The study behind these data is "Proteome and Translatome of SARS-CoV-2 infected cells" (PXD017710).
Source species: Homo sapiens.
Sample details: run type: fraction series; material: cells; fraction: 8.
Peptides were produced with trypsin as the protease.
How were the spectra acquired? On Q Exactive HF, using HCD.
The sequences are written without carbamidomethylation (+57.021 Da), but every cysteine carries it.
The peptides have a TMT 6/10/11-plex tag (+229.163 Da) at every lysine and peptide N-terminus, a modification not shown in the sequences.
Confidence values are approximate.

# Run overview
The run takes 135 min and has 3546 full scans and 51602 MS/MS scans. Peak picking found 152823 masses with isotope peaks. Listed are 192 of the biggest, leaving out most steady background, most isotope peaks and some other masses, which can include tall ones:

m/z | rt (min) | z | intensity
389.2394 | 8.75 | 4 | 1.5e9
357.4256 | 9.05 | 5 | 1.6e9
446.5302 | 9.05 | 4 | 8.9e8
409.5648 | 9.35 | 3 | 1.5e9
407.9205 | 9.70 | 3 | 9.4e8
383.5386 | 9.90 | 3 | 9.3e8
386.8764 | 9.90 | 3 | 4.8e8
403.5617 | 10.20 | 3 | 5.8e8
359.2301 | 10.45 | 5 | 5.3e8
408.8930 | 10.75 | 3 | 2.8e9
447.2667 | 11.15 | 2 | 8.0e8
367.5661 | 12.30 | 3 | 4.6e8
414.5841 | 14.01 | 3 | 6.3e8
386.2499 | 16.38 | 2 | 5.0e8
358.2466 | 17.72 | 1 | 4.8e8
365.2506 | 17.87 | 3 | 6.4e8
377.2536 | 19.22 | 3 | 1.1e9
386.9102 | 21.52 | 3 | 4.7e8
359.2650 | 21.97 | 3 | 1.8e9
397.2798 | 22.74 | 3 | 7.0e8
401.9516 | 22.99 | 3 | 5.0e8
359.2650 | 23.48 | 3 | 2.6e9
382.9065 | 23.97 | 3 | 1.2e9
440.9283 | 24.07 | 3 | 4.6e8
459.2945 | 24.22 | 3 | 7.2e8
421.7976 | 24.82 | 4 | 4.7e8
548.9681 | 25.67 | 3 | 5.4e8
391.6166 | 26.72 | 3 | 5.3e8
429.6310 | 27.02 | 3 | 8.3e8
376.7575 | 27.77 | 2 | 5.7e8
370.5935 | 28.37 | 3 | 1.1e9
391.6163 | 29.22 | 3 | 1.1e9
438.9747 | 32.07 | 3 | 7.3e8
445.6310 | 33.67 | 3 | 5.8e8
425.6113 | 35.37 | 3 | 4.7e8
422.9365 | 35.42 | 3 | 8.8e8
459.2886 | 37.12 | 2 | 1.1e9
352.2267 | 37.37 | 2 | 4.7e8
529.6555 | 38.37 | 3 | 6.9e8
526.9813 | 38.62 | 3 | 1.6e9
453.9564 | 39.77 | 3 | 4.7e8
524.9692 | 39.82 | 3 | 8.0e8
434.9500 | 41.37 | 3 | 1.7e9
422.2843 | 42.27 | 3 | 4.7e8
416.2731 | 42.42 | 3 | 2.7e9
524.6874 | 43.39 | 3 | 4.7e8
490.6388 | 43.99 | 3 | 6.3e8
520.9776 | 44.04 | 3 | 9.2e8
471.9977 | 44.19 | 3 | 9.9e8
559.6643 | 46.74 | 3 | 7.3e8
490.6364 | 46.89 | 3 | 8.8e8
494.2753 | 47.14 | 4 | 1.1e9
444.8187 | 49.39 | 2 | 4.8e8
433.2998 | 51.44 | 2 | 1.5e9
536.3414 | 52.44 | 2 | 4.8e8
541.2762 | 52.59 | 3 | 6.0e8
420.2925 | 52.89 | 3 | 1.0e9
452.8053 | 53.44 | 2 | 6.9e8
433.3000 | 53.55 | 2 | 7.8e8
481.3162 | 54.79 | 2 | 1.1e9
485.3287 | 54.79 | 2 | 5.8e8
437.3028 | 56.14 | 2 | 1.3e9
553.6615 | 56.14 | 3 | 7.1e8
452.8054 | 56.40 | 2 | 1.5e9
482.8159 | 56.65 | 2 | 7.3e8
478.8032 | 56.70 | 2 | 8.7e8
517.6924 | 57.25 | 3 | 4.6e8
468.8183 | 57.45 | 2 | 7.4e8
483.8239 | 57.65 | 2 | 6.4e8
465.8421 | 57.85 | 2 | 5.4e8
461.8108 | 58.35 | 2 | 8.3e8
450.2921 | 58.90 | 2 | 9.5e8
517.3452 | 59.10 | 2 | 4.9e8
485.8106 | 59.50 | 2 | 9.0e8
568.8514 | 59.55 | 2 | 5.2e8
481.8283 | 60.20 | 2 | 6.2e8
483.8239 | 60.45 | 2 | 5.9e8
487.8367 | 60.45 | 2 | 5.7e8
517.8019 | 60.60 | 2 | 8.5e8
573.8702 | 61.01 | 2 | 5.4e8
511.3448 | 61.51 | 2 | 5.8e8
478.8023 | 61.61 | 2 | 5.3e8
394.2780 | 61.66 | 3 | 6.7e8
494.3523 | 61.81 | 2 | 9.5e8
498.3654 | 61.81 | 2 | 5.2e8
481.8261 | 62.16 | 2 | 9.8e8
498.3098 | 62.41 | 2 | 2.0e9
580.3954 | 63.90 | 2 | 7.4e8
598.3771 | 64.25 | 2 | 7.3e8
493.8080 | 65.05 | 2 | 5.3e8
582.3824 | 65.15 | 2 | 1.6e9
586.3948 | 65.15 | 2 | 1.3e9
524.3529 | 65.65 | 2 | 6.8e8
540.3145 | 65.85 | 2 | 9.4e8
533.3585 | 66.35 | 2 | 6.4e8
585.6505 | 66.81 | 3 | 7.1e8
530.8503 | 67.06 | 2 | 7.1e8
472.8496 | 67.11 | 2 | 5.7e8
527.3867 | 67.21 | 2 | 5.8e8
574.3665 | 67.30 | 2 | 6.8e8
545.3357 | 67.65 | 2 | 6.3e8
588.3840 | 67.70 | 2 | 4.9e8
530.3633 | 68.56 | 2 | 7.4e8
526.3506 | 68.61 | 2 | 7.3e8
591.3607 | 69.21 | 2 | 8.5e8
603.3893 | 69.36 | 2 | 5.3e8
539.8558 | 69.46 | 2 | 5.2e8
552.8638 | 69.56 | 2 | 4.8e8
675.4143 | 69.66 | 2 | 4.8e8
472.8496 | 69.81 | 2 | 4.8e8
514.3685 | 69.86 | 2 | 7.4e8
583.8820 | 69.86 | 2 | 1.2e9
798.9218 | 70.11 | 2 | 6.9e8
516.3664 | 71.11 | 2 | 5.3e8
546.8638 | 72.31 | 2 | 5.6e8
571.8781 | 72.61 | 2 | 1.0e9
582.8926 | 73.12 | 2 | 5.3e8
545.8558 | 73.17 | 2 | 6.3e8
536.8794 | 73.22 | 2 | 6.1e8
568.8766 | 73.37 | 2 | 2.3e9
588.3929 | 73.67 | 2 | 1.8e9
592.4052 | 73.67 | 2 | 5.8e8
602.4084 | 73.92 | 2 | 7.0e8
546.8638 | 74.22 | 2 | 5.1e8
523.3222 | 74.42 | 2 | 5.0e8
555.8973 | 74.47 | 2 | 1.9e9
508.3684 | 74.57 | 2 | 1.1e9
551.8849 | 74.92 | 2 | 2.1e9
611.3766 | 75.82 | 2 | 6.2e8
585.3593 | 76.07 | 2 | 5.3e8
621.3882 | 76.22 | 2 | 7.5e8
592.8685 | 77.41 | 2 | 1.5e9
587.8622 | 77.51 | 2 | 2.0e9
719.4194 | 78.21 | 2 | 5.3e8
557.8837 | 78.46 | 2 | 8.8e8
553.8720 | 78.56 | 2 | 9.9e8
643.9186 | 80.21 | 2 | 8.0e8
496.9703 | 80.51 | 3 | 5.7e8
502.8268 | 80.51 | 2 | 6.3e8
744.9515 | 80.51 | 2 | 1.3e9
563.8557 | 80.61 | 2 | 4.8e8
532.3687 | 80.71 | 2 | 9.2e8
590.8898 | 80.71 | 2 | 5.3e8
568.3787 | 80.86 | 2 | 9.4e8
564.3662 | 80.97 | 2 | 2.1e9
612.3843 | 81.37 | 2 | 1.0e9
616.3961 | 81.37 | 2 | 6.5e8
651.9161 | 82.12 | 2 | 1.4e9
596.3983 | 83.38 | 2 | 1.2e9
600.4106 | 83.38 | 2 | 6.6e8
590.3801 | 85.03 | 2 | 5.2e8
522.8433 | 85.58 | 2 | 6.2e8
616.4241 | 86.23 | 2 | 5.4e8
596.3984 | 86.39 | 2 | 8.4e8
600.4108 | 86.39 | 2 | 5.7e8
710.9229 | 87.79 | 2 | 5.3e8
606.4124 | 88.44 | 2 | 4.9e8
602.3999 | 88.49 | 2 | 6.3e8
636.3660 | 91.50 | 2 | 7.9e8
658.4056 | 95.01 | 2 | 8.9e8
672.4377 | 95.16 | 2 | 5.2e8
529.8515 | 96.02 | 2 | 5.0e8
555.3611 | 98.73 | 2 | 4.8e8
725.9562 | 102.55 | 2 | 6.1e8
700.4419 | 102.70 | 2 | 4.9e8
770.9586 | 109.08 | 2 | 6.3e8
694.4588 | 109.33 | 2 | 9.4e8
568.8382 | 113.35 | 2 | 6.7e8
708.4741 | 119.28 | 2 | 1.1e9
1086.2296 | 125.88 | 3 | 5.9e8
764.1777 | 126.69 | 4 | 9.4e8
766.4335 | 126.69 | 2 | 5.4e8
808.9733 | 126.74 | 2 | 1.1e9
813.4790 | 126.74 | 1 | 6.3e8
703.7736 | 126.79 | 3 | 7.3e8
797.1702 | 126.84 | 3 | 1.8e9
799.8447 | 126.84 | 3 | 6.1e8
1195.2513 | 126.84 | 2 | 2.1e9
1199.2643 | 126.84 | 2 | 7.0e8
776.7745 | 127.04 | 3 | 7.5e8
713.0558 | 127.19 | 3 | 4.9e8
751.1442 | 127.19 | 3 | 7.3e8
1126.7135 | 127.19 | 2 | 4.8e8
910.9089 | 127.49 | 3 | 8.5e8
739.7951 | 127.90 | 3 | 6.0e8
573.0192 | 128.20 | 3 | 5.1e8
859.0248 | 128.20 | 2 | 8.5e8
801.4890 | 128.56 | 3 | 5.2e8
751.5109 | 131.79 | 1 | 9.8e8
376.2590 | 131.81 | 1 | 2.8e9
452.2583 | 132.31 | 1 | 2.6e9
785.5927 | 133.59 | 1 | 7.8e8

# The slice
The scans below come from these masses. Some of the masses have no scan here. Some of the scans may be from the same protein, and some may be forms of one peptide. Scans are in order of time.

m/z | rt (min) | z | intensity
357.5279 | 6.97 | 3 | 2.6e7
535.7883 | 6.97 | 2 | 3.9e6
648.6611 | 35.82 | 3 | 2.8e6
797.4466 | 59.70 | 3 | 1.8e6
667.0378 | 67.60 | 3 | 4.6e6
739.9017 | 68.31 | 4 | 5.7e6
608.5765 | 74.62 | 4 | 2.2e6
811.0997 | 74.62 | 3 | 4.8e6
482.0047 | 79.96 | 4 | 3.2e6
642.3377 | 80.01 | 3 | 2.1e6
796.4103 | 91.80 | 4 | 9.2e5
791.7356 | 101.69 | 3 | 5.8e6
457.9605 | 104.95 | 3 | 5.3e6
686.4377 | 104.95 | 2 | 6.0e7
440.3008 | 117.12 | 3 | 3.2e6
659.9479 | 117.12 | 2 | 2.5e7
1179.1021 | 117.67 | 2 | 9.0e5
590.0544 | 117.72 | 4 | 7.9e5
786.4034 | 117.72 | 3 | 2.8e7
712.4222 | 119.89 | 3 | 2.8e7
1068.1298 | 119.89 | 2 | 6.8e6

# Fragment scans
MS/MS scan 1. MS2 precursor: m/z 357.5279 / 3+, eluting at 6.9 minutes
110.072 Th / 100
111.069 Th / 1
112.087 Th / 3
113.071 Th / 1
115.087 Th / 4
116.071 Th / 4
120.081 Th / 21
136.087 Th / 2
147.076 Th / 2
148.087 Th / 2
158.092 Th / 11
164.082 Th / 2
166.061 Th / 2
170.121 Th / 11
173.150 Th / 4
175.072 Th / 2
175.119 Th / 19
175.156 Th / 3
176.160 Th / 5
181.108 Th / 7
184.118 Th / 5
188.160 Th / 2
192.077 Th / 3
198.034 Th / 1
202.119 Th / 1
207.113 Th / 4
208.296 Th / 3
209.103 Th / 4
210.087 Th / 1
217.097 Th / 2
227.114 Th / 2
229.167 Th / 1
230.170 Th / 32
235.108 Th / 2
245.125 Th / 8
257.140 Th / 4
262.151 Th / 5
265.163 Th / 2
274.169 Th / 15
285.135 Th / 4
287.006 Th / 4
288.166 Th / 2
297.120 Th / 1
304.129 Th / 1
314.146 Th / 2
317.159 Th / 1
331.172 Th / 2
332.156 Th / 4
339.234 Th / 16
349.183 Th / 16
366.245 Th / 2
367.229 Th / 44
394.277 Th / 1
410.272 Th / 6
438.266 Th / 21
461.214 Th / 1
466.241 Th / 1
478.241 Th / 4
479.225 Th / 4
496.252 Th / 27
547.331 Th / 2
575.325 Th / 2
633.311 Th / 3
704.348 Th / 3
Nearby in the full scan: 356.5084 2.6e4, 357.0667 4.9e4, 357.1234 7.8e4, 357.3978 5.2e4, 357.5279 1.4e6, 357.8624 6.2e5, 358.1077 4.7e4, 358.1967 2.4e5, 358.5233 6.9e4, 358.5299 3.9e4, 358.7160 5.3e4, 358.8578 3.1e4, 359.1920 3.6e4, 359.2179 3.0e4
Assignments:
175.119  y1+
262.151  y2+
349.183  y3+
496.252  y4+
633.311  y5+
317.159  y5++
704.348  y6+
367.229  b1+
184.118  b1++
438.266  b2+
575.325  b3+
288.166  b3++
158.092  y1-NH3+
245.125  y2-NH3+
331.172  y3-H2O+
332.156  y3-NH3+
478.241  y4-H2O+
479.225  y4-NH3+
339.234  a1+
410.272  a2+
547.331  a3+
147.076  internal SS-CO
175.072  internal SS
181.108  internal AH-CO
207.113  internal FS-CO
209.103  internal AH
217.097  internal FS-H2O
235.108  internal FS
257.140  internal HF-CO
285.135  internal HF
110.072  imm. H
112.087  imm. R-NH3
120.081  imm. F
230.170  whole tag
Leading candidate: HAHFSSR
Posterior probability: 0.99
Source protein: Unconventional myosin-Id (MYO1D, O94832)

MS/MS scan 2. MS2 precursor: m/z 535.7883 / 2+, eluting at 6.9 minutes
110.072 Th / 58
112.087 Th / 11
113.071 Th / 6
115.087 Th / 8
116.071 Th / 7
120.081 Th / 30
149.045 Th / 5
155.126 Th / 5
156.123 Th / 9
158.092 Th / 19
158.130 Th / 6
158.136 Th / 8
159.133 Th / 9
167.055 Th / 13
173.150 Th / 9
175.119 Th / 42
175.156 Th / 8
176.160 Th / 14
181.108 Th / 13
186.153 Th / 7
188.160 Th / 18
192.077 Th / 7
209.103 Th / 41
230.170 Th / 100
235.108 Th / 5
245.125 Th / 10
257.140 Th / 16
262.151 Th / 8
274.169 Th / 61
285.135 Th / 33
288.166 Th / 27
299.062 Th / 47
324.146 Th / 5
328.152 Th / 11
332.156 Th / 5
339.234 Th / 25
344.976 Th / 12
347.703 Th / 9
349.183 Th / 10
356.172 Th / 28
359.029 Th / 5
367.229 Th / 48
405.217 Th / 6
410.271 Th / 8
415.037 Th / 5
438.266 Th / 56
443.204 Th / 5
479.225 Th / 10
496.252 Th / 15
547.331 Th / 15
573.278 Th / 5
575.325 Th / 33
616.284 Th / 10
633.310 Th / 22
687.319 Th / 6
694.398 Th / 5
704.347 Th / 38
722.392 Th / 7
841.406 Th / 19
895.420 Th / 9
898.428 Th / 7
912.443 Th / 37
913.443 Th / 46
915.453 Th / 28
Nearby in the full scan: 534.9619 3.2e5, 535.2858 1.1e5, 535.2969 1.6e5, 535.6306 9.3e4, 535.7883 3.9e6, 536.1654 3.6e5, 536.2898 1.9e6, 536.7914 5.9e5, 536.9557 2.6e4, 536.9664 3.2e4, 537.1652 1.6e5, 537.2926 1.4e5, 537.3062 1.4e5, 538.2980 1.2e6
Same neutral mass as scan 1, in a different charge state and at about the same time. Shared peaks include that scan's b2+, b3+, y1+, y2+, y3+, y4+, y5+ and y6+.
Assignments:
175.119  y1+
262.151  y2+
349.183  y3+
496.252  y4+
633.310  y5+
704.347  y6+
367.229  b1+
438.266  b2+
575.325  b3+
722.392  b4+
405.217  b5++
158.092  y1-NH3+
245.125  y2-NH3+
332.156  y3-NH3+
479.225  y4-NH3+
616.284  y5-NH3+
687.319  y6-NH3+
339.234  a1+
410.271  a2+
547.331  a3+
694.398  a4+
356.172  internal AHF
443.204  internal AHFS
110.072  imm. H
112.087  imm. R-NH3
120.081  imm. F
230.170  whole tag
Leading candidate: HAHFSSR
Posterior probability: 0.99
Source protein: Unconventional myosin-Id (MYO1D, O94832)

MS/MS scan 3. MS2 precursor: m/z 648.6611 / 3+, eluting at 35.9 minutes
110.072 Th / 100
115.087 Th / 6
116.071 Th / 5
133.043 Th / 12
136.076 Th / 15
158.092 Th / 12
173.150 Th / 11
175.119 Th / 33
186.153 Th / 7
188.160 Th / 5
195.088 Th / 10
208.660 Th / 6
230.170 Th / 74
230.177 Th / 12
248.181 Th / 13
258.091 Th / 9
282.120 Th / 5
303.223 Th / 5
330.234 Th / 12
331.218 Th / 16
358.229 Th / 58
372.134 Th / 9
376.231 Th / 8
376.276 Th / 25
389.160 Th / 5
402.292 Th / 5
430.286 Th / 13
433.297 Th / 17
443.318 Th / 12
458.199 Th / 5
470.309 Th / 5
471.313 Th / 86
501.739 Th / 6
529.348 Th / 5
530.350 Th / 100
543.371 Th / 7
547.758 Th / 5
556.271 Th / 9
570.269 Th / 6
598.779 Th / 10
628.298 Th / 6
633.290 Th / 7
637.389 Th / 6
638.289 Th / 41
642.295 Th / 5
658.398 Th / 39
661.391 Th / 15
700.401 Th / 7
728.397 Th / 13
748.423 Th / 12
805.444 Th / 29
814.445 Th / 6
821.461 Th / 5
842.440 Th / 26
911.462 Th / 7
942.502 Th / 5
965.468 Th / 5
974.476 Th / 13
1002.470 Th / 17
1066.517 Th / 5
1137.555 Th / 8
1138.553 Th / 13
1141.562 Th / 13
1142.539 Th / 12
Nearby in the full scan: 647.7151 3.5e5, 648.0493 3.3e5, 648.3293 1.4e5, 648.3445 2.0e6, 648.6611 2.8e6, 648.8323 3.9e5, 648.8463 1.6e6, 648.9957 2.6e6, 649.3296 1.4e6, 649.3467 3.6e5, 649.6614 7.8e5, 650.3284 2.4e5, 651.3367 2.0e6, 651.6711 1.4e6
Assignments:
376.276  y1+
433.297  y2+
530.350  y3+
661.391  y4+
748.423  y5+
805.444  y6+
942.502  y7+
358.229  b1+
471.313  b2+
728.397  b4+
842.440  b5+
1002.470  b6+
570.269  b7++
598.779  b8++
642.295  b9++
633.290  b9-H2O++
330.234  a1+
443.318  a2+
700.401  a4+
814.445  a5+
974.476  a6+
195.088  internal HG
258.091  internal PC
282.120  internal HGS
372.134  internal PCN
110.072  imm. H
133.043  imm. C(cam)
230.170  whole tag
Leading candidate: QLPCNCHGSMPGK
Posterior probability: 0.99
Source protein: tRNA (guanine(27)-N(2))-dimethyltransferase (TRMT1L, Q7Z2T5)

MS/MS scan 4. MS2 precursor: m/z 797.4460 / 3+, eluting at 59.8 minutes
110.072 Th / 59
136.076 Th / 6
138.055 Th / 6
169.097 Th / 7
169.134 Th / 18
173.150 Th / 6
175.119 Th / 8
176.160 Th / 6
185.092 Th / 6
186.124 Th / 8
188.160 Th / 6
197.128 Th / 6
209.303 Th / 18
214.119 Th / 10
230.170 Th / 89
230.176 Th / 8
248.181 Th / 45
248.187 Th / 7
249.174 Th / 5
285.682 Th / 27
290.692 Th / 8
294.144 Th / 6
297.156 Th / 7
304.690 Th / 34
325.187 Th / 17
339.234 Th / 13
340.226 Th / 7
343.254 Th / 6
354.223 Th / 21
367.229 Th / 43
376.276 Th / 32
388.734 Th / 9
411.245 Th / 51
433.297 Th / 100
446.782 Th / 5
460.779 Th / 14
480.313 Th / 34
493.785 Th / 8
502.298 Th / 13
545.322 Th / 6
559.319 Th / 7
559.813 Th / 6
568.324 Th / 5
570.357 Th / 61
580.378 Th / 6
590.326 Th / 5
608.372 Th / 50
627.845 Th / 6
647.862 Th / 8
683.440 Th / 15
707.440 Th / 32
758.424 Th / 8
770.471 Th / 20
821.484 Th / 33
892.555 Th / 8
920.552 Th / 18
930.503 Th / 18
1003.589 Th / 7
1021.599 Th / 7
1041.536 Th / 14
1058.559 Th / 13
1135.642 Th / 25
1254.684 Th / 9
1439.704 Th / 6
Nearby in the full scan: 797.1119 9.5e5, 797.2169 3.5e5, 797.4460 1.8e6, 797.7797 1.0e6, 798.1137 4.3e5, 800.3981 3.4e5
Assignments:
376.276  y1+
433.297  y2+
570.357  y3+
285.682  y3++
683.440  y4+
770.471  y5+
930.503  y6+
1058.559  y7+
1254.684  y9+
627.845  y9++
367.229  b1+
480.313  b2+
608.372  b3+
304.690  b3++
707.440  b4+
354.223  b4++
821.484  b5+
411.245  b5++
920.552  b6+
460.779  b6++
1021.599  b7+
1135.642  b8+
568.324  b8++
1041.536  y7-NH3+
1003.589  b7-H2O+
502.298  b7-H2O++
559.319  b8-H2O++
559.813  b8-NH3++
339.234  a1+
580.378  a3+
892.555  a6+
169.134  internal PV-CO
186.124  internal VN-CO
197.128  internal PV
214.119  internal VN
325.187  internal PVQ
110.072  imm. H
230.170  whole tag
Leading candidate: HLQVNVTNPVQCSLHGK as its M+1 isotope
Posterior probability: 0.99
Source protein: Unconventional myosin-Id (MYO1D, O94832)

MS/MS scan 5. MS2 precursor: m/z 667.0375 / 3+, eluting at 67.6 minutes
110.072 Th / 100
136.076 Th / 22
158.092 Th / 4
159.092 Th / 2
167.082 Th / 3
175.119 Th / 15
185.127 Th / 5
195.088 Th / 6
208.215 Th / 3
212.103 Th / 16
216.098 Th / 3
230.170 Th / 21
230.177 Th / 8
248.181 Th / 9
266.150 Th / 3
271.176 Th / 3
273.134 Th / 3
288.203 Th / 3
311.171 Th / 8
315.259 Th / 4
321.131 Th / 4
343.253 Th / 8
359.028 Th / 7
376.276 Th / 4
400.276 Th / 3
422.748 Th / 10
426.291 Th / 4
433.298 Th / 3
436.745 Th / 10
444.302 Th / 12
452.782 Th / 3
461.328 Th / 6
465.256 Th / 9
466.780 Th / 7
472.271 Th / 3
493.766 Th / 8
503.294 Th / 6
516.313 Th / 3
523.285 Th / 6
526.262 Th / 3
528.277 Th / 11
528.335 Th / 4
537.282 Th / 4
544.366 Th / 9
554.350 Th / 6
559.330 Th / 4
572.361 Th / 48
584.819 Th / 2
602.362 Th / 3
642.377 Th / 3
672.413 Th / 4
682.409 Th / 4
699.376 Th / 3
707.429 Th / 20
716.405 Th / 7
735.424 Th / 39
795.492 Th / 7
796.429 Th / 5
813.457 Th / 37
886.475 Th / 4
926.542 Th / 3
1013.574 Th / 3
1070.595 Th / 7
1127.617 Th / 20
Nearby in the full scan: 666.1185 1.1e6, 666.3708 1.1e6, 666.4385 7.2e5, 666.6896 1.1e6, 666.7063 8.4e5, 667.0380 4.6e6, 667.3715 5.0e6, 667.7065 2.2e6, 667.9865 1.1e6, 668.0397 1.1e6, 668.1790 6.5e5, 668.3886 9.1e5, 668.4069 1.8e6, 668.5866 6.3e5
Assignments:
175.119  y1+
288.203  y2+
503.294  y4+
602.362  y5+
716.405  y6+
813.457  y7+
926.542  y8+
1013.574  y9+
1070.595  y10+
1127.617  y11+
343.253  b1+
444.302  b2+
572.361  b3+
735.424  b4+
436.745  b5++
465.256  b6++
493.766  b7++
537.282  b8++
699.376  b11++
158.092  y1-NH3+
271.176  y2-NH3+
796.429  y7-NH3+
426.291  b2-H2O+
554.350  b3-H2O+
528.277  b8-H2O++
584.819  b9-H2O++
315.259  a1+
544.366  a3+
707.429  a4+
195.088  internal HG
212.103  internal PN
216.098  internal SQ
311.171  internal PNV
526.262  internal PNVSQ
110.072  imm. H
136.076  imm. Y
230.170  whole tag
Leading candidate: LTQYHGGSLPNVSQLR
Posterior probability: 0.99
Source protein: CREB-regulated transcription coactivator 3 (CRTC3, Q6UUV7)

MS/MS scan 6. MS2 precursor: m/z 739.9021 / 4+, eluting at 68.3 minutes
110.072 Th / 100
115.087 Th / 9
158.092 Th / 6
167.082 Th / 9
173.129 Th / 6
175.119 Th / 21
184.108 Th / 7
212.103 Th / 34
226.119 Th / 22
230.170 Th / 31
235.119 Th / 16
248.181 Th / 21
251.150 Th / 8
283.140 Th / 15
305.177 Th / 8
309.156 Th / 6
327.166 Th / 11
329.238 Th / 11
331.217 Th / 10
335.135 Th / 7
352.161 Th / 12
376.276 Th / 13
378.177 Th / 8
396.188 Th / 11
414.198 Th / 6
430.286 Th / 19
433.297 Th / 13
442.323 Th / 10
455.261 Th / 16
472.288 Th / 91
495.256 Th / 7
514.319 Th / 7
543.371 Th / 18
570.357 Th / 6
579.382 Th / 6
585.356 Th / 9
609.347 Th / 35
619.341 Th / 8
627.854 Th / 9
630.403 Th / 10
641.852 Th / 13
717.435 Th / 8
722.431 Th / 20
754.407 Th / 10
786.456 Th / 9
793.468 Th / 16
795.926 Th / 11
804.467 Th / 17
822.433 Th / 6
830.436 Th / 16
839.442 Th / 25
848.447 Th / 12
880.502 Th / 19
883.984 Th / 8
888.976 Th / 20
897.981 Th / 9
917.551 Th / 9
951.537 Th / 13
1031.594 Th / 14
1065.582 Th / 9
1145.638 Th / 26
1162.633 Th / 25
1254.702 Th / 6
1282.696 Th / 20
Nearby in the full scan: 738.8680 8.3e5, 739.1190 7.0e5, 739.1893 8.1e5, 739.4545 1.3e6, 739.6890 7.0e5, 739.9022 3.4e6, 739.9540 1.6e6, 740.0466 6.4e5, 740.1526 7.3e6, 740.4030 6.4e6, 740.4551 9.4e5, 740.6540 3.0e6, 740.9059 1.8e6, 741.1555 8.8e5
Assignments:
175.119  y1+
472.288  y4+
609.347  y5+
305.177  y5++
722.431  y6+
793.468  y7+
880.502  y8+
951.537  y9+
1065.582  y10+
1162.633  y11+
331.217  b1+
430.286  b2+
543.371  b3+
630.403  b4+
717.435  b5+
804.467  b6+
917.551  b7+
1031.594  b8+
1145.638  b9+
1282.696  b10+
641.852  b10++
754.407  b12++
848.447  b14++
897.981  b15++
158.092  y1-NH3+
455.261  y4-NH3+
786.456  b6-H2O+
795.926  b13-H2O++
839.442  b14-H2O++
888.976  b15-H2O++
1254.702  a10+
184.108  internal PN-CO
212.103  internal PN
226.119  internal PQ
235.119  internal HP
251.150  internal LH
283.140  internal PNA
309.156  internal PQT-H2O
327.166  internal PQT
414.198  internal PQTS
110.072  imm. H
230.170  whole tag
Leading candidate: TVLSSSLNNHPQTSVPNASALHPSLR
Posterior probability: 0.99
Source protein: CREB-regulated transcription coactivator 3 (CRTC3, Q6UUV7)

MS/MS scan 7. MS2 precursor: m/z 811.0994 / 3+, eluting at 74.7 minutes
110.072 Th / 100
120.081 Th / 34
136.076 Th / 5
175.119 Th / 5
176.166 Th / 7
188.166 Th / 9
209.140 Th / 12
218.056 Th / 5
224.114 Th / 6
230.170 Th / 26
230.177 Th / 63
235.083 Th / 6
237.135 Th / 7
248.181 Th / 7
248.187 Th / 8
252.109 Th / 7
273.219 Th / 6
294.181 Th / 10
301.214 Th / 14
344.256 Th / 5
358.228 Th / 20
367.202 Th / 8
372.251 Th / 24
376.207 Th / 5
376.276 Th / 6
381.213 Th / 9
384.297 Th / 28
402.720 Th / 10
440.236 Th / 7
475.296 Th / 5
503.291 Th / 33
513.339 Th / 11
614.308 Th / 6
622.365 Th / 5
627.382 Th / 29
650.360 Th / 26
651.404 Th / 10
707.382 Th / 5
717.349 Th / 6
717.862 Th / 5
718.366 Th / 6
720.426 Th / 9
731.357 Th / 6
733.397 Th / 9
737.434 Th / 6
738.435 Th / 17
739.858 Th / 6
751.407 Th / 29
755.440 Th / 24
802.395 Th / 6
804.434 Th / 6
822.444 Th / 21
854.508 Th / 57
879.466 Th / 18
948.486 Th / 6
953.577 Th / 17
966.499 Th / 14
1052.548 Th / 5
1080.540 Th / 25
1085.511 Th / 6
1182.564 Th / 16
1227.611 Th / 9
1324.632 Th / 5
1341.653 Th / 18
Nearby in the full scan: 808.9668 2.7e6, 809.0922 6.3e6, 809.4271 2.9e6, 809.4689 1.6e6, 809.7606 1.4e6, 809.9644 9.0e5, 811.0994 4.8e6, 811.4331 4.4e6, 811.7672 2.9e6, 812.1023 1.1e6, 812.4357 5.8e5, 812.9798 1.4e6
Assignments:
175.119  y1+
731.357  y6+
802.395  y7+
1085.511  y10+
1182.564  y11+
358.228  b1+
651.404  b4+
738.435  b5+
720.426  b5-H2O+
294.181  internal PPV
381.213  internal PPVS
110.072  imm. H
120.081  imm. F
230.170  whole tag
Leading candidate: QPPVSPLTLSPGPEAHQGFSR
Posterior probability: 0.90
Source protein: CREB-regulated transcription coactivator 3 (CRTC3, Q6UUV7)

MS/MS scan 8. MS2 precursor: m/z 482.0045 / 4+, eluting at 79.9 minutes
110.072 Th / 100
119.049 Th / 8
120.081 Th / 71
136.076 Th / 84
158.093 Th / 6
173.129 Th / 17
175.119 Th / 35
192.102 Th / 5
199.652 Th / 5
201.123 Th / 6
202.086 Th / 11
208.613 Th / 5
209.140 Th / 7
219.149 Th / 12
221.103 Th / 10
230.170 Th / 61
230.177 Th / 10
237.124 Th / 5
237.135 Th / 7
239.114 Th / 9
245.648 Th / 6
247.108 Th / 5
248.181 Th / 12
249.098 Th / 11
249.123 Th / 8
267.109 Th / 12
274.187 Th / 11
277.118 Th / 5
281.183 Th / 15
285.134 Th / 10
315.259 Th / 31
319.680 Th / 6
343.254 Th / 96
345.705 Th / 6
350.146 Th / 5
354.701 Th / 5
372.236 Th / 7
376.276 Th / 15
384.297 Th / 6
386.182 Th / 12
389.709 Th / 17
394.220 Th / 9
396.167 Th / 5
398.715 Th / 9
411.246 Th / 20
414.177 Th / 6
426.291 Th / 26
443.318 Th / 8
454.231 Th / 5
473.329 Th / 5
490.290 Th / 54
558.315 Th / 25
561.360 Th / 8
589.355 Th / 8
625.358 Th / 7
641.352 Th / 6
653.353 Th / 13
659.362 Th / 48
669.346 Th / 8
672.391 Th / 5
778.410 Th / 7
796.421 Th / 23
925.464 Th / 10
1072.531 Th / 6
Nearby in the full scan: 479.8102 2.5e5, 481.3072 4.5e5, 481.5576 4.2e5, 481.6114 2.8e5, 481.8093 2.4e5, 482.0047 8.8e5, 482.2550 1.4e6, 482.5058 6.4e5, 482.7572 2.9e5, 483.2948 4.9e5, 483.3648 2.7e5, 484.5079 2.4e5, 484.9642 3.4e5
Assignments:
175.119  y1+
274.187  y2+
411.246  y3+
558.315  y4+
659.362  y5+
796.421  y6+
398.715  y6++
925.464  y7+
1072.531  y8+
343.254  b1+
490.290  b2+
653.353  b3+
158.093  y1-NH3+
394.220  y3-NH3+
641.352  y5-H2O+
778.410  y6-H2O+
389.709  y6-H2O++
454.231  y7-H2O++
426.291  b2-CH4SO+
589.355  b3-CH4SO+
315.259  a1+
625.358  a3+
173.129  internal TV-CO
201.123  internal TV
209.140  internal HV-CO
221.103  internal HT-H2O
237.135  internal HV
239.114  internal HT
249.098  internal EH-H2O
249.123  internal TF
267.109  internal EH
277.118  internal FE
285.134  internal FH
386.182  internal HTF
396.167  internal FEH-H2O
414.177  internal FEH
110.072  imm. H
120.081  imm. F
136.076  imm. Y
230.170  whole tag
Leading candidate: IM[+15.9949]YTVFEHTFHVR
Posterior probability: 0.99
Source protein: Glycine--tRNA ligase (GARS1, P41250)

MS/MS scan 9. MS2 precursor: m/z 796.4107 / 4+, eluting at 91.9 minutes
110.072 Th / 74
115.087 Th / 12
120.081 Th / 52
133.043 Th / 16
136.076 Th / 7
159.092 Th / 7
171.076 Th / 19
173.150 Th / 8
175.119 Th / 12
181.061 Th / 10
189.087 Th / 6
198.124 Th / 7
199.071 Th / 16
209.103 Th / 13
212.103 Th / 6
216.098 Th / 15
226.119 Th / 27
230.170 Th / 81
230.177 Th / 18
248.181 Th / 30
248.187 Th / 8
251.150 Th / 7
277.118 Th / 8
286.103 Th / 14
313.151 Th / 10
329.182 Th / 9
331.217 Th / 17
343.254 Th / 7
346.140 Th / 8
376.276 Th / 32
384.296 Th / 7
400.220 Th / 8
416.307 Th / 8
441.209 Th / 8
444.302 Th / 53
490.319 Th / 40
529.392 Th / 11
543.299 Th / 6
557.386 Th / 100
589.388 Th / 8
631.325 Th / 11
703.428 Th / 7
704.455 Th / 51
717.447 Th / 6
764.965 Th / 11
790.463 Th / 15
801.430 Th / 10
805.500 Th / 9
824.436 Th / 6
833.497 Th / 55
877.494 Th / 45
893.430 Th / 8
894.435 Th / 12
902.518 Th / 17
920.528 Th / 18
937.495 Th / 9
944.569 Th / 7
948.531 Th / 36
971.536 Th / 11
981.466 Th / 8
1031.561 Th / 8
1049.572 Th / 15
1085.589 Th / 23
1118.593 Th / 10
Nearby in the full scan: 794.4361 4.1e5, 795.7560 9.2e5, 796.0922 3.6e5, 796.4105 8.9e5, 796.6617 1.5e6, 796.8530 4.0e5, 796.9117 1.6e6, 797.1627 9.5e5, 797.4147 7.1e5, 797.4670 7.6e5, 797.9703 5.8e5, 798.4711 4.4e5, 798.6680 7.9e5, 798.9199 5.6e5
Assignments:
376.276  y1+
490.319  y2+
589.388  y3+
703.428  y4+
790.463  y5+
877.494  y6+
948.531  y7+
1085.589  y8+
543.299  y8++
824.436  y13++
331.217  b1+
444.302  b2+
557.386  b3+
704.455  b4+
833.497  b5+
920.528  b6+
1049.572  b7+
902.518  b6-H2O+
1031.561  b7-H2O+
416.307  a2+
529.392  a3+
805.500  a5+
198.124  internal PQ-CO
209.103  internal HA
216.098  internal QS
226.119  internal PQ
251.150  internal IH
277.118  internal FE
313.151  internal PQS
441.209  internal PQSQ
110.072  imm. H
120.081  imm. F
133.043  imm. C(cam)
230.170  whole tag
Leading candidate: TLIFESECTPQSQFSIHASSNVNK
Posterior probability: 0.99
Source protein: tRNA (guanine(27)-N(2))-dimethyltransferase (TRMT1L, Q7Z2T5)

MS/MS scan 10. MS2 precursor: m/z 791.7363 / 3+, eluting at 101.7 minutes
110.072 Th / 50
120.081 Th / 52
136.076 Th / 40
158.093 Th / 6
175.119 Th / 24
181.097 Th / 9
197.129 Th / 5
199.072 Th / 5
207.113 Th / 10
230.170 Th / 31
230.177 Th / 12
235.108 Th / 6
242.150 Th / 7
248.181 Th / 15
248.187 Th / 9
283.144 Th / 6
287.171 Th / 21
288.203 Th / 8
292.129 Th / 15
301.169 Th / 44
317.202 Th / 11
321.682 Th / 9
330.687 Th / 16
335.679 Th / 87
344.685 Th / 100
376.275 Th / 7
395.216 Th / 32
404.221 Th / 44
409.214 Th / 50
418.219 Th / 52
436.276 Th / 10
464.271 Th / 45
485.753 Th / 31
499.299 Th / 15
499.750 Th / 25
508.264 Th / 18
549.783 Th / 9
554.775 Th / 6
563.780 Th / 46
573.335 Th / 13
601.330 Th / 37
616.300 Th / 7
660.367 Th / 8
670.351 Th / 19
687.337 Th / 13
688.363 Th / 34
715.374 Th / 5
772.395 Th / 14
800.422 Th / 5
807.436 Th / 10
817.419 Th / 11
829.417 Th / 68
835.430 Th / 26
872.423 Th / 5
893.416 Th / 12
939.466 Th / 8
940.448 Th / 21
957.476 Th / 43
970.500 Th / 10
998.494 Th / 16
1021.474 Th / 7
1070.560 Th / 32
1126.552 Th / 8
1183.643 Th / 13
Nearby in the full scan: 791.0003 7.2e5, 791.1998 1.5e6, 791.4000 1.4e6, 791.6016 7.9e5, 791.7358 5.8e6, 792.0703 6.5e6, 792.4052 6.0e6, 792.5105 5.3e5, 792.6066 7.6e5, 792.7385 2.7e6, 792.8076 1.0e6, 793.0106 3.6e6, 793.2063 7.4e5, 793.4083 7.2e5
Assignments:
175.119  y1+
288.203  y2+
893.416  y8+
1021.474  y9+
317.202  b1+
464.271  b2+
601.330  b3+
301.169  b3++
688.363  b4+
344.685  b4++
835.430  b5+
418.219  b5++
998.494  b6+
499.750  b6++
1126.552  b7+
563.780  b7++
158.093  y1-NH3+
499.299  y4-CH4SO+
715.374  y6-CH4SO+
772.395  y7-CH4SO+
829.417  y8-CH4SO+
957.476  y9-CH4SO+
1070.560  y10-CH4SO+
1183.643  y11-CH4SO+
670.351  b4-H2O+
335.679  b4-H2O++
817.419  b5-H2O+
409.214  b5-H2O++
554.775  b7-H2O++
436.276  a2+
573.335  a3+
660.367  a4+
807.436  a5+
970.500  a6+
207.113  internal SF-CO
235.108  internal SF
242.150  internal QL
292.129  internal YQ
110.072  imm. H
120.081  imm. F
136.076  imm. Y
230.170  whole tag
Leading candidate: SFHSFYQLLQGGSEQM[+15.9949]LR
Posterior probability: 0.99
Source protein: Unconventional myosin-Id (MYO1D, O94832)

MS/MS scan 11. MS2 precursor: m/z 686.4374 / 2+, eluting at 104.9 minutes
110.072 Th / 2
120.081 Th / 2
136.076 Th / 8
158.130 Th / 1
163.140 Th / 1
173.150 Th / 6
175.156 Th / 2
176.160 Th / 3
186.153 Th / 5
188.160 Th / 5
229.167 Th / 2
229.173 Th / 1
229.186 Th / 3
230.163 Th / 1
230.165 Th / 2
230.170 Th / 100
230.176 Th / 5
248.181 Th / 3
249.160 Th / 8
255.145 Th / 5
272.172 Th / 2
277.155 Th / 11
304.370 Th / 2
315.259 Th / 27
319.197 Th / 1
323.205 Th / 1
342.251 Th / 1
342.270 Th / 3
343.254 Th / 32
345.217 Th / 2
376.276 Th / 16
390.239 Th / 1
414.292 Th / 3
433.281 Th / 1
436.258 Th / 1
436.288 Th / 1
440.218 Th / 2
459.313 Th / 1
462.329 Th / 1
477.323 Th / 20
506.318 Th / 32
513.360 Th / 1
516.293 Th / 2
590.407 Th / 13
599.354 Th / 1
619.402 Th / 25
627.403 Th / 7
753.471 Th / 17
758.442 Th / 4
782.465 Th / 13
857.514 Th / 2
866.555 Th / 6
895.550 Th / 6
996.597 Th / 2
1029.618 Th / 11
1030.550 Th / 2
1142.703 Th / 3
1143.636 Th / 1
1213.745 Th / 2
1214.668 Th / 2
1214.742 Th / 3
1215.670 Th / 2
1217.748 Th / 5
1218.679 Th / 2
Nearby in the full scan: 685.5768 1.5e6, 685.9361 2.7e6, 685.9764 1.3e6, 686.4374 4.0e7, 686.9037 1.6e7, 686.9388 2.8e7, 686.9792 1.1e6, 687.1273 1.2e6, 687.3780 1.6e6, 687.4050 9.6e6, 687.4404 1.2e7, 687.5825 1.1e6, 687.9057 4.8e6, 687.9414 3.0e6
Assignments:
376.276  y1+
477.323  y2+
590.407  y3+
753.471  y4+
866.555  y5+
1029.618  y6+
343.254  b1+
506.318  b2+
619.402  b3+
782.465  b4+
895.550  b5+
996.597  b6+
459.313  y2-H2O+
315.259  a1+
249.160  internal YL-CO
277.155  internal YL
390.239  internal LYL
440.218  internal YLY
136.076  imm. Y
230.170  whole tag
Leading candidate: IYLYLTK
Posterior probability: 0.99
Source protein: Glycine--tRNA ligase (GARS1, P41250)

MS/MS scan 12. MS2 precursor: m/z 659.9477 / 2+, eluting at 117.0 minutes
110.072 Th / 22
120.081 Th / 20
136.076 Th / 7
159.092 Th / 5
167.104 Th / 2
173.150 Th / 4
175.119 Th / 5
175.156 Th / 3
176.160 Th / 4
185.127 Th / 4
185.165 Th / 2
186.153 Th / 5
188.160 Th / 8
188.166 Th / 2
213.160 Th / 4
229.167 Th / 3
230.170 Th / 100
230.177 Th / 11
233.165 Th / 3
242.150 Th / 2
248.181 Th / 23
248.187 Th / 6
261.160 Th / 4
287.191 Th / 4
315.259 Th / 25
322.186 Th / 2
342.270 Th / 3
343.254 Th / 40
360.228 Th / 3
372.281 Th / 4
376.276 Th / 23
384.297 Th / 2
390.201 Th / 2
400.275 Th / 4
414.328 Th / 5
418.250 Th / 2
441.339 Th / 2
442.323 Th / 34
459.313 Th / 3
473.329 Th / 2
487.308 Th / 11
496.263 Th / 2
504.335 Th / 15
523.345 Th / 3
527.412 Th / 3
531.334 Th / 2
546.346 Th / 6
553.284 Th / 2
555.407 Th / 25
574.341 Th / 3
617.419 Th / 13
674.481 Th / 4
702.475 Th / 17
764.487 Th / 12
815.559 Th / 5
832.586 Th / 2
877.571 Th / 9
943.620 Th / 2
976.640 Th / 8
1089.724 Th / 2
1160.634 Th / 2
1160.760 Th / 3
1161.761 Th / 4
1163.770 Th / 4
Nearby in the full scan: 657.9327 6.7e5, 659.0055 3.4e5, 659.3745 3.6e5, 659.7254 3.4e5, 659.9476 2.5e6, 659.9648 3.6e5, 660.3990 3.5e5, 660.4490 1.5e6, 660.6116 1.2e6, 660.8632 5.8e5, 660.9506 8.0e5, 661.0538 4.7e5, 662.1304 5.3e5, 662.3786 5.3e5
Assignments:
376.276  y1+
504.335  y2+
617.419  y3+
764.487  y4+
877.571  y5+
976.640  y6+
343.254  b1+
442.323  b2+
555.407  b3+
702.475  b4+
815.559  b5+
943.620  b6+
487.308  y2-NH3+
315.259  a1+
414.328  a2+
527.412  a3+
674.481  a4+
185.165  internal VL-CO
213.160  internal VL
233.165  internal LF-CO
242.150  internal LQ
261.160  internal LF
360.228  internal VLF
120.081  imm. F
230.170  whole tag
Leading candidate: IVLFLQK
Posterior probability: 0.99
Source protein: Unconventional myosin-Id (MYO1D, O94832)

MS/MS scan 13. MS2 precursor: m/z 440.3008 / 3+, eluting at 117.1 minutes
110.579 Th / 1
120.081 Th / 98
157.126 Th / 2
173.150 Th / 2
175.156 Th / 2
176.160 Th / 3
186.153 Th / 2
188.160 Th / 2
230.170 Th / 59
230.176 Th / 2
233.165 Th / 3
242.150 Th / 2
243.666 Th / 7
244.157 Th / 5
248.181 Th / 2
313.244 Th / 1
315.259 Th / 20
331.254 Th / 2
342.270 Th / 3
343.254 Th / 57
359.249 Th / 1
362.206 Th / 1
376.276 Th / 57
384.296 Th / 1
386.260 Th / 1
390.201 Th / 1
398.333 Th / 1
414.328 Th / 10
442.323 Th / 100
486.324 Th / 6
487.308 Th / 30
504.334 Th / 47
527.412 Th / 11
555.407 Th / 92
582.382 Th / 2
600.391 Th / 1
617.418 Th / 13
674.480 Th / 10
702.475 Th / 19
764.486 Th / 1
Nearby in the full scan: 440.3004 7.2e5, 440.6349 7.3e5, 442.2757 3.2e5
Same neutral mass as scan 12, at another charge and at about the same time. Shared peaks include that scan's b1+, b2+, b3+, b4+, y1+, y2+, y3+ and y4+.
Assignments:
376.276  y1+
504.334  y2+
617.418  y3+
764.486  y4+
343.254  b1+
442.323  b2+
555.407  b3+
702.475  b4+
359.249  y1-NH3+
486.324  y2-H2O+
487.308  y2-NH3+
244.157  y2-NH3++
600.391  y3-NH3+
315.259  a1+
414.328  a2+
527.412  a3+
674.480  a4+
242.150  internal LQ
120.081  imm. F
230.170  whole tag
Leading candidate: IVLFLQK
Posterior probability: 0.99
Source protein: Unconventional myosin-Id (MYO1D, O94832)

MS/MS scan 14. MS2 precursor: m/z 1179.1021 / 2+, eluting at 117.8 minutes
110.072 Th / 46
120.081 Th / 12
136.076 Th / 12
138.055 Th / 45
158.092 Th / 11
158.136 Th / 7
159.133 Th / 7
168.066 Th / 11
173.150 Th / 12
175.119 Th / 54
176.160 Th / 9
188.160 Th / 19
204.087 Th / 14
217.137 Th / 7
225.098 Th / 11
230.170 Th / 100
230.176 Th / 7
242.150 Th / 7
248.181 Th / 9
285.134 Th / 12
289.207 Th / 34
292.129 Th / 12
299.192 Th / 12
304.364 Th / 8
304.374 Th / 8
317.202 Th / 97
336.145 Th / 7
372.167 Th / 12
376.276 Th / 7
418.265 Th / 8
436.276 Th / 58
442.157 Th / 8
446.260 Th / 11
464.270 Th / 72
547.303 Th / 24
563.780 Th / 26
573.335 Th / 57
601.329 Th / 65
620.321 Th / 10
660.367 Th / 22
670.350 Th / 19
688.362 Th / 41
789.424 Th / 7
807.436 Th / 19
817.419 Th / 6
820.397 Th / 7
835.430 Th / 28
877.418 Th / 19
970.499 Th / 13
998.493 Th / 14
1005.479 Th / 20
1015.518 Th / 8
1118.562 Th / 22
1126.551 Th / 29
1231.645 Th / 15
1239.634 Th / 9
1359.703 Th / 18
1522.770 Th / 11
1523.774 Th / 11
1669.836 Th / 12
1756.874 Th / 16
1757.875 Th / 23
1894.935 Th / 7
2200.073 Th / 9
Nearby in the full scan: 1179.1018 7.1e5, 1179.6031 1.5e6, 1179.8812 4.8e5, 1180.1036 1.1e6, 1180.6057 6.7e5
Compared with scan 10, the neutral mass is about 16.00 Da lighter. The peaks in common include that scan's b1+, b2+, b3+, b4+, b5+, b6+, b7+ and y1+. Shifted by that mass: scan 10's y8+ to 877.418, y9+ to 1005.479.
Assignments:
175.119  y1+
547.303  y4+
820.397  y7+
877.418  y8+
1005.479  y9+
1118.562  y10+
1231.645  y11+
1359.703  y12+
1522.770  y13+
1669.836  y14+
1756.874  y15+
317.202  b1+
464.270  b2+
601.329  b3+
688.362  b4+
835.430  b5+
998.493  b6+
1126.551  b7+
1239.634  b8+
158.092  y1-NH3+
446.260  b2-H2O+
670.350  b4-H2O+
817.419  b5-H2O+
289.207  a1+
436.276  a2+
573.335  a3+
660.367  a4+
807.436  a5+
970.499  a6+
225.098  internal HS
242.150  internal QL
285.134  internal FH
292.129  internal YQ
372.167  internal FHS
110.072  imm. H
120.081  imm. F
136.076  imm. Y
230.170  whole tag
1523.774  y13+ M+1
1757.875  y15+ M+1
Leading candidate: SFHSFYQLLQGGSEQMLR
Posterior probability: 0.99
Source protein: Unconventional myosin-Id (MYO1D, O94832)

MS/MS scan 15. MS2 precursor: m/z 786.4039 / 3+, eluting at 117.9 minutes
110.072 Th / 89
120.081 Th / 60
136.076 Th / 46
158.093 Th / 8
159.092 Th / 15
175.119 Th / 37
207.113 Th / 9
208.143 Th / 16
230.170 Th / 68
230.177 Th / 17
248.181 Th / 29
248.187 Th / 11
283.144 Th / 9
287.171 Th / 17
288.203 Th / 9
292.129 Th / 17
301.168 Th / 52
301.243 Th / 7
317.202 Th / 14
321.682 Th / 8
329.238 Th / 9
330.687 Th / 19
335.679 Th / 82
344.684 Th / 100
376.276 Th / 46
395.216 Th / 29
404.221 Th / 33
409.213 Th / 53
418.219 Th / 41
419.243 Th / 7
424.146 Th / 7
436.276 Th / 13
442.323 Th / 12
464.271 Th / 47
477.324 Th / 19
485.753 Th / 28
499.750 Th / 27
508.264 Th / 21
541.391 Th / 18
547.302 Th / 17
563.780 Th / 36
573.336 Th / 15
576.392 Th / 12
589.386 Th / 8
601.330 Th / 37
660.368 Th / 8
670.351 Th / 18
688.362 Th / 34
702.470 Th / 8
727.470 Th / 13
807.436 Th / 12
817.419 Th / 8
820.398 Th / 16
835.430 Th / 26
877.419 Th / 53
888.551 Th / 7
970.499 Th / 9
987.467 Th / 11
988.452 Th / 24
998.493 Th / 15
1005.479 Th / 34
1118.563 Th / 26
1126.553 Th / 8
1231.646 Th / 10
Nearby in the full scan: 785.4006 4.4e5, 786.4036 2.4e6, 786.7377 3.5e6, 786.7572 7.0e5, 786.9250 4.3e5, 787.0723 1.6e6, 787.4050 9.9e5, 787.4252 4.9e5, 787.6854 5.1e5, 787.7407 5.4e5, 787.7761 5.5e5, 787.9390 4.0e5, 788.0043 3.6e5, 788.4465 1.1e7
The same neutral mass as scan 14, at another charge and at about the same time. The peaks in common include that scan's b7+, y1+, y4+, y7+, y8+, y9+, y10+ and y11+.
Assignments:
175.119  y1+
288.203  y2+
419.243  y3+
547.302  y4+
820.398  y7+
877.419  y8+
1005.479  y9+
1118.563  y10+
1231.646  y11+
317.202  b1+
464.271  b2+
601.330  b3+
301.168  b3++
688.362  b4+
344.684  b4++
835.430  b5+
418.219  b5++
998.493  b6+
499.750  b6++
1126.553  b7+
563.780  b7++
158.093  y1-NH3+
987.467  y9-H2O+
988.452  y9-NH3+
670.351  b4-H2O+
335.679  b4-H2O++
817.419  b5-H2O+
409.213  b5-H2O++
436.276  a2+
573.336  a3+
660.368  a4+
807.436  a5+
970.499  a6+
292.129  internal YQ
110.072  imm. H
120.081  imm. F
136.076  imm. Y
230.170  whole tag
Leading candidate: SFHSFYQLLQGGSEQMLR
Posterior probability: 0.99
Source protein: Unconventional myosin-Id (MYO1D, O94832)

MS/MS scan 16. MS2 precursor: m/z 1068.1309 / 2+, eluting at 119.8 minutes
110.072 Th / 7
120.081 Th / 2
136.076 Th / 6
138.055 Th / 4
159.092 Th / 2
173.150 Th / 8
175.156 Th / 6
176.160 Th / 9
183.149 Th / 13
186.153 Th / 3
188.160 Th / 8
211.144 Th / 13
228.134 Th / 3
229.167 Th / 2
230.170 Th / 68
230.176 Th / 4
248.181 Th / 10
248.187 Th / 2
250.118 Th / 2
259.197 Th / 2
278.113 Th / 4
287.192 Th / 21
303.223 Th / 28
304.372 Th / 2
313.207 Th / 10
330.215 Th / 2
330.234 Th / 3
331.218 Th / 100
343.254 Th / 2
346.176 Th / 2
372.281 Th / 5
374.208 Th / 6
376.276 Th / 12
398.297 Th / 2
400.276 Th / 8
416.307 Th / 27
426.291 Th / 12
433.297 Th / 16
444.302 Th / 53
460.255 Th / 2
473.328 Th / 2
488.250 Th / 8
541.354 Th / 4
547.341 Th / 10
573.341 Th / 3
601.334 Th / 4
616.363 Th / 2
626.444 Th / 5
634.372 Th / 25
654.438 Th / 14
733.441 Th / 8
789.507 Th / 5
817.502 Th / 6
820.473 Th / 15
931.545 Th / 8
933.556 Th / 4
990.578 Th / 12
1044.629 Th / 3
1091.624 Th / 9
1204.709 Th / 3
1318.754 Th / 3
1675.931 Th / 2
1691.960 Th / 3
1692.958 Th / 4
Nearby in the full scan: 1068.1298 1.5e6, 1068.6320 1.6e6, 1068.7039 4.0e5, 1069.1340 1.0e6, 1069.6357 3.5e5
Assignments:
376.276  y1+
433.297  y2+
547.341  y3+
634.372  y4+
733.441  y5+
820.473  y6+
933.556  y7+
990.578  y8+
1091.624  y9+
1204.709  y10+
1318.754  y11+
1691.960  y14+
331.218  b1+
444.302  b2+
541.354  b3+
654.438  b4+
817.502  b5+
931.545  b6+
1044.629  b7+
616.363  y4-H2O+
426.291  b2-H2O+
303.223  a1+
416.307  a2+
626.444  a4+
789.507  a5+
183.149  internal IP-CO
211.144  internal IP
228.134  internal NL
250.118  internal YN-CO
278.113  internal YN
374.208  internal PLY
488.250  internal PLYN
601.334  internal PLYNL
136.076  imm. Y
230.170  whole tag
1692.958  y14+ M+1
Leading candidate: TIPLYNLTGLSVSNGK
Posterior probability: 0.99
Source protein: Unconventional myosin-Id (MYO1D, O94832)

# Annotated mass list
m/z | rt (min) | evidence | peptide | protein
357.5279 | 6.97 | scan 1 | HAHFSSR | MYO1D
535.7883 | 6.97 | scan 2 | HAHFSSR | MYO1D
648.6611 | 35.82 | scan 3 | QLPCNCHGSMPGK | TRMT1L
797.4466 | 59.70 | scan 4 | HLQVNVTNPVQCSLHGK as its M+1 isotope | MYO1D
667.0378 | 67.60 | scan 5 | LTQYHGGSLPNVSQLR | CRTC3
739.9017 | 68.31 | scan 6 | TVLSSSLNNHPQTSVPNASALHPSLR | CRTC3
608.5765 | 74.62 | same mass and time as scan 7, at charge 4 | QPPVSPLTLSPGPEAHQGFSR | CRTC3
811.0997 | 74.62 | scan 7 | QPPVSPLTLSPGPEAHQGFSR | CRTC3
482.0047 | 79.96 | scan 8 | IM[+15.9949]YTVFEHTFHVR | GARS1
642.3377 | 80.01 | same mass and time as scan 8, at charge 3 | IM[+15.9949]YTVFEHTFHVR | GARS1
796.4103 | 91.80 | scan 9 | TLIFESECTPQSQFSIHASSNVNK | TRMT1L
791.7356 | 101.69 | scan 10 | SFHSFYQLLQGGSEQM[+15.9949]LR | MYO1D
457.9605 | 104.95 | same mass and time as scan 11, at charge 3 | IYLYLTK | GARS1
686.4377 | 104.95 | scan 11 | IYLYLTK | GARS1
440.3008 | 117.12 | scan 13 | IVLFLQK | MYO1D
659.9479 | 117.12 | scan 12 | IVLFLQK | MYO1D
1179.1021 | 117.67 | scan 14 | SFHSFYQLLQGGSEQMLR | MYO1D
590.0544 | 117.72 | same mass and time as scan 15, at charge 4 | SFHSFYQLLQGGSEQMLR | MYO1D
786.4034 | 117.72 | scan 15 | SFHSFYQLLQGGSEQMLR | MYO1D
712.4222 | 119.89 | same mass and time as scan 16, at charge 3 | TIPLYNLTGLSVSNGK | MYO1D
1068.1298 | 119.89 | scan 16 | TIPLYNLTGLSVSNGK | MYO1D

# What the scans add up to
- Scans 1, 2, 4, 10, 12, 13, 14, 15 and 16: 5 peptides of Unconventional myosin-Id (MYO1D, O94832). These scans cover residues 200-217, 482-488, 701-707, 898-913 and 959-975 of its 1006 residues.
- Scans 3 and 9: 2 peptides of tRNA (guanine(27)-N(2))-dimethyltransferase (TRMT1L, Q7Z2T5). These scans cover residues 510-522 and 562-585 of its 733 residues.
- Scans 5, 6 and 7: 3 peptides of CREB-regulated transcription coactivator 3 (CRTC3, Q6UUV7). These scans cover residues 55-70, 340-365 and 387-407 of its 619 residues.
- Scans 8 and 11: 2 peptides of Glycine--tRNA ligase (GARS1, P41250). These scans cover residues 413-419 and 584-596 of its 739 residues.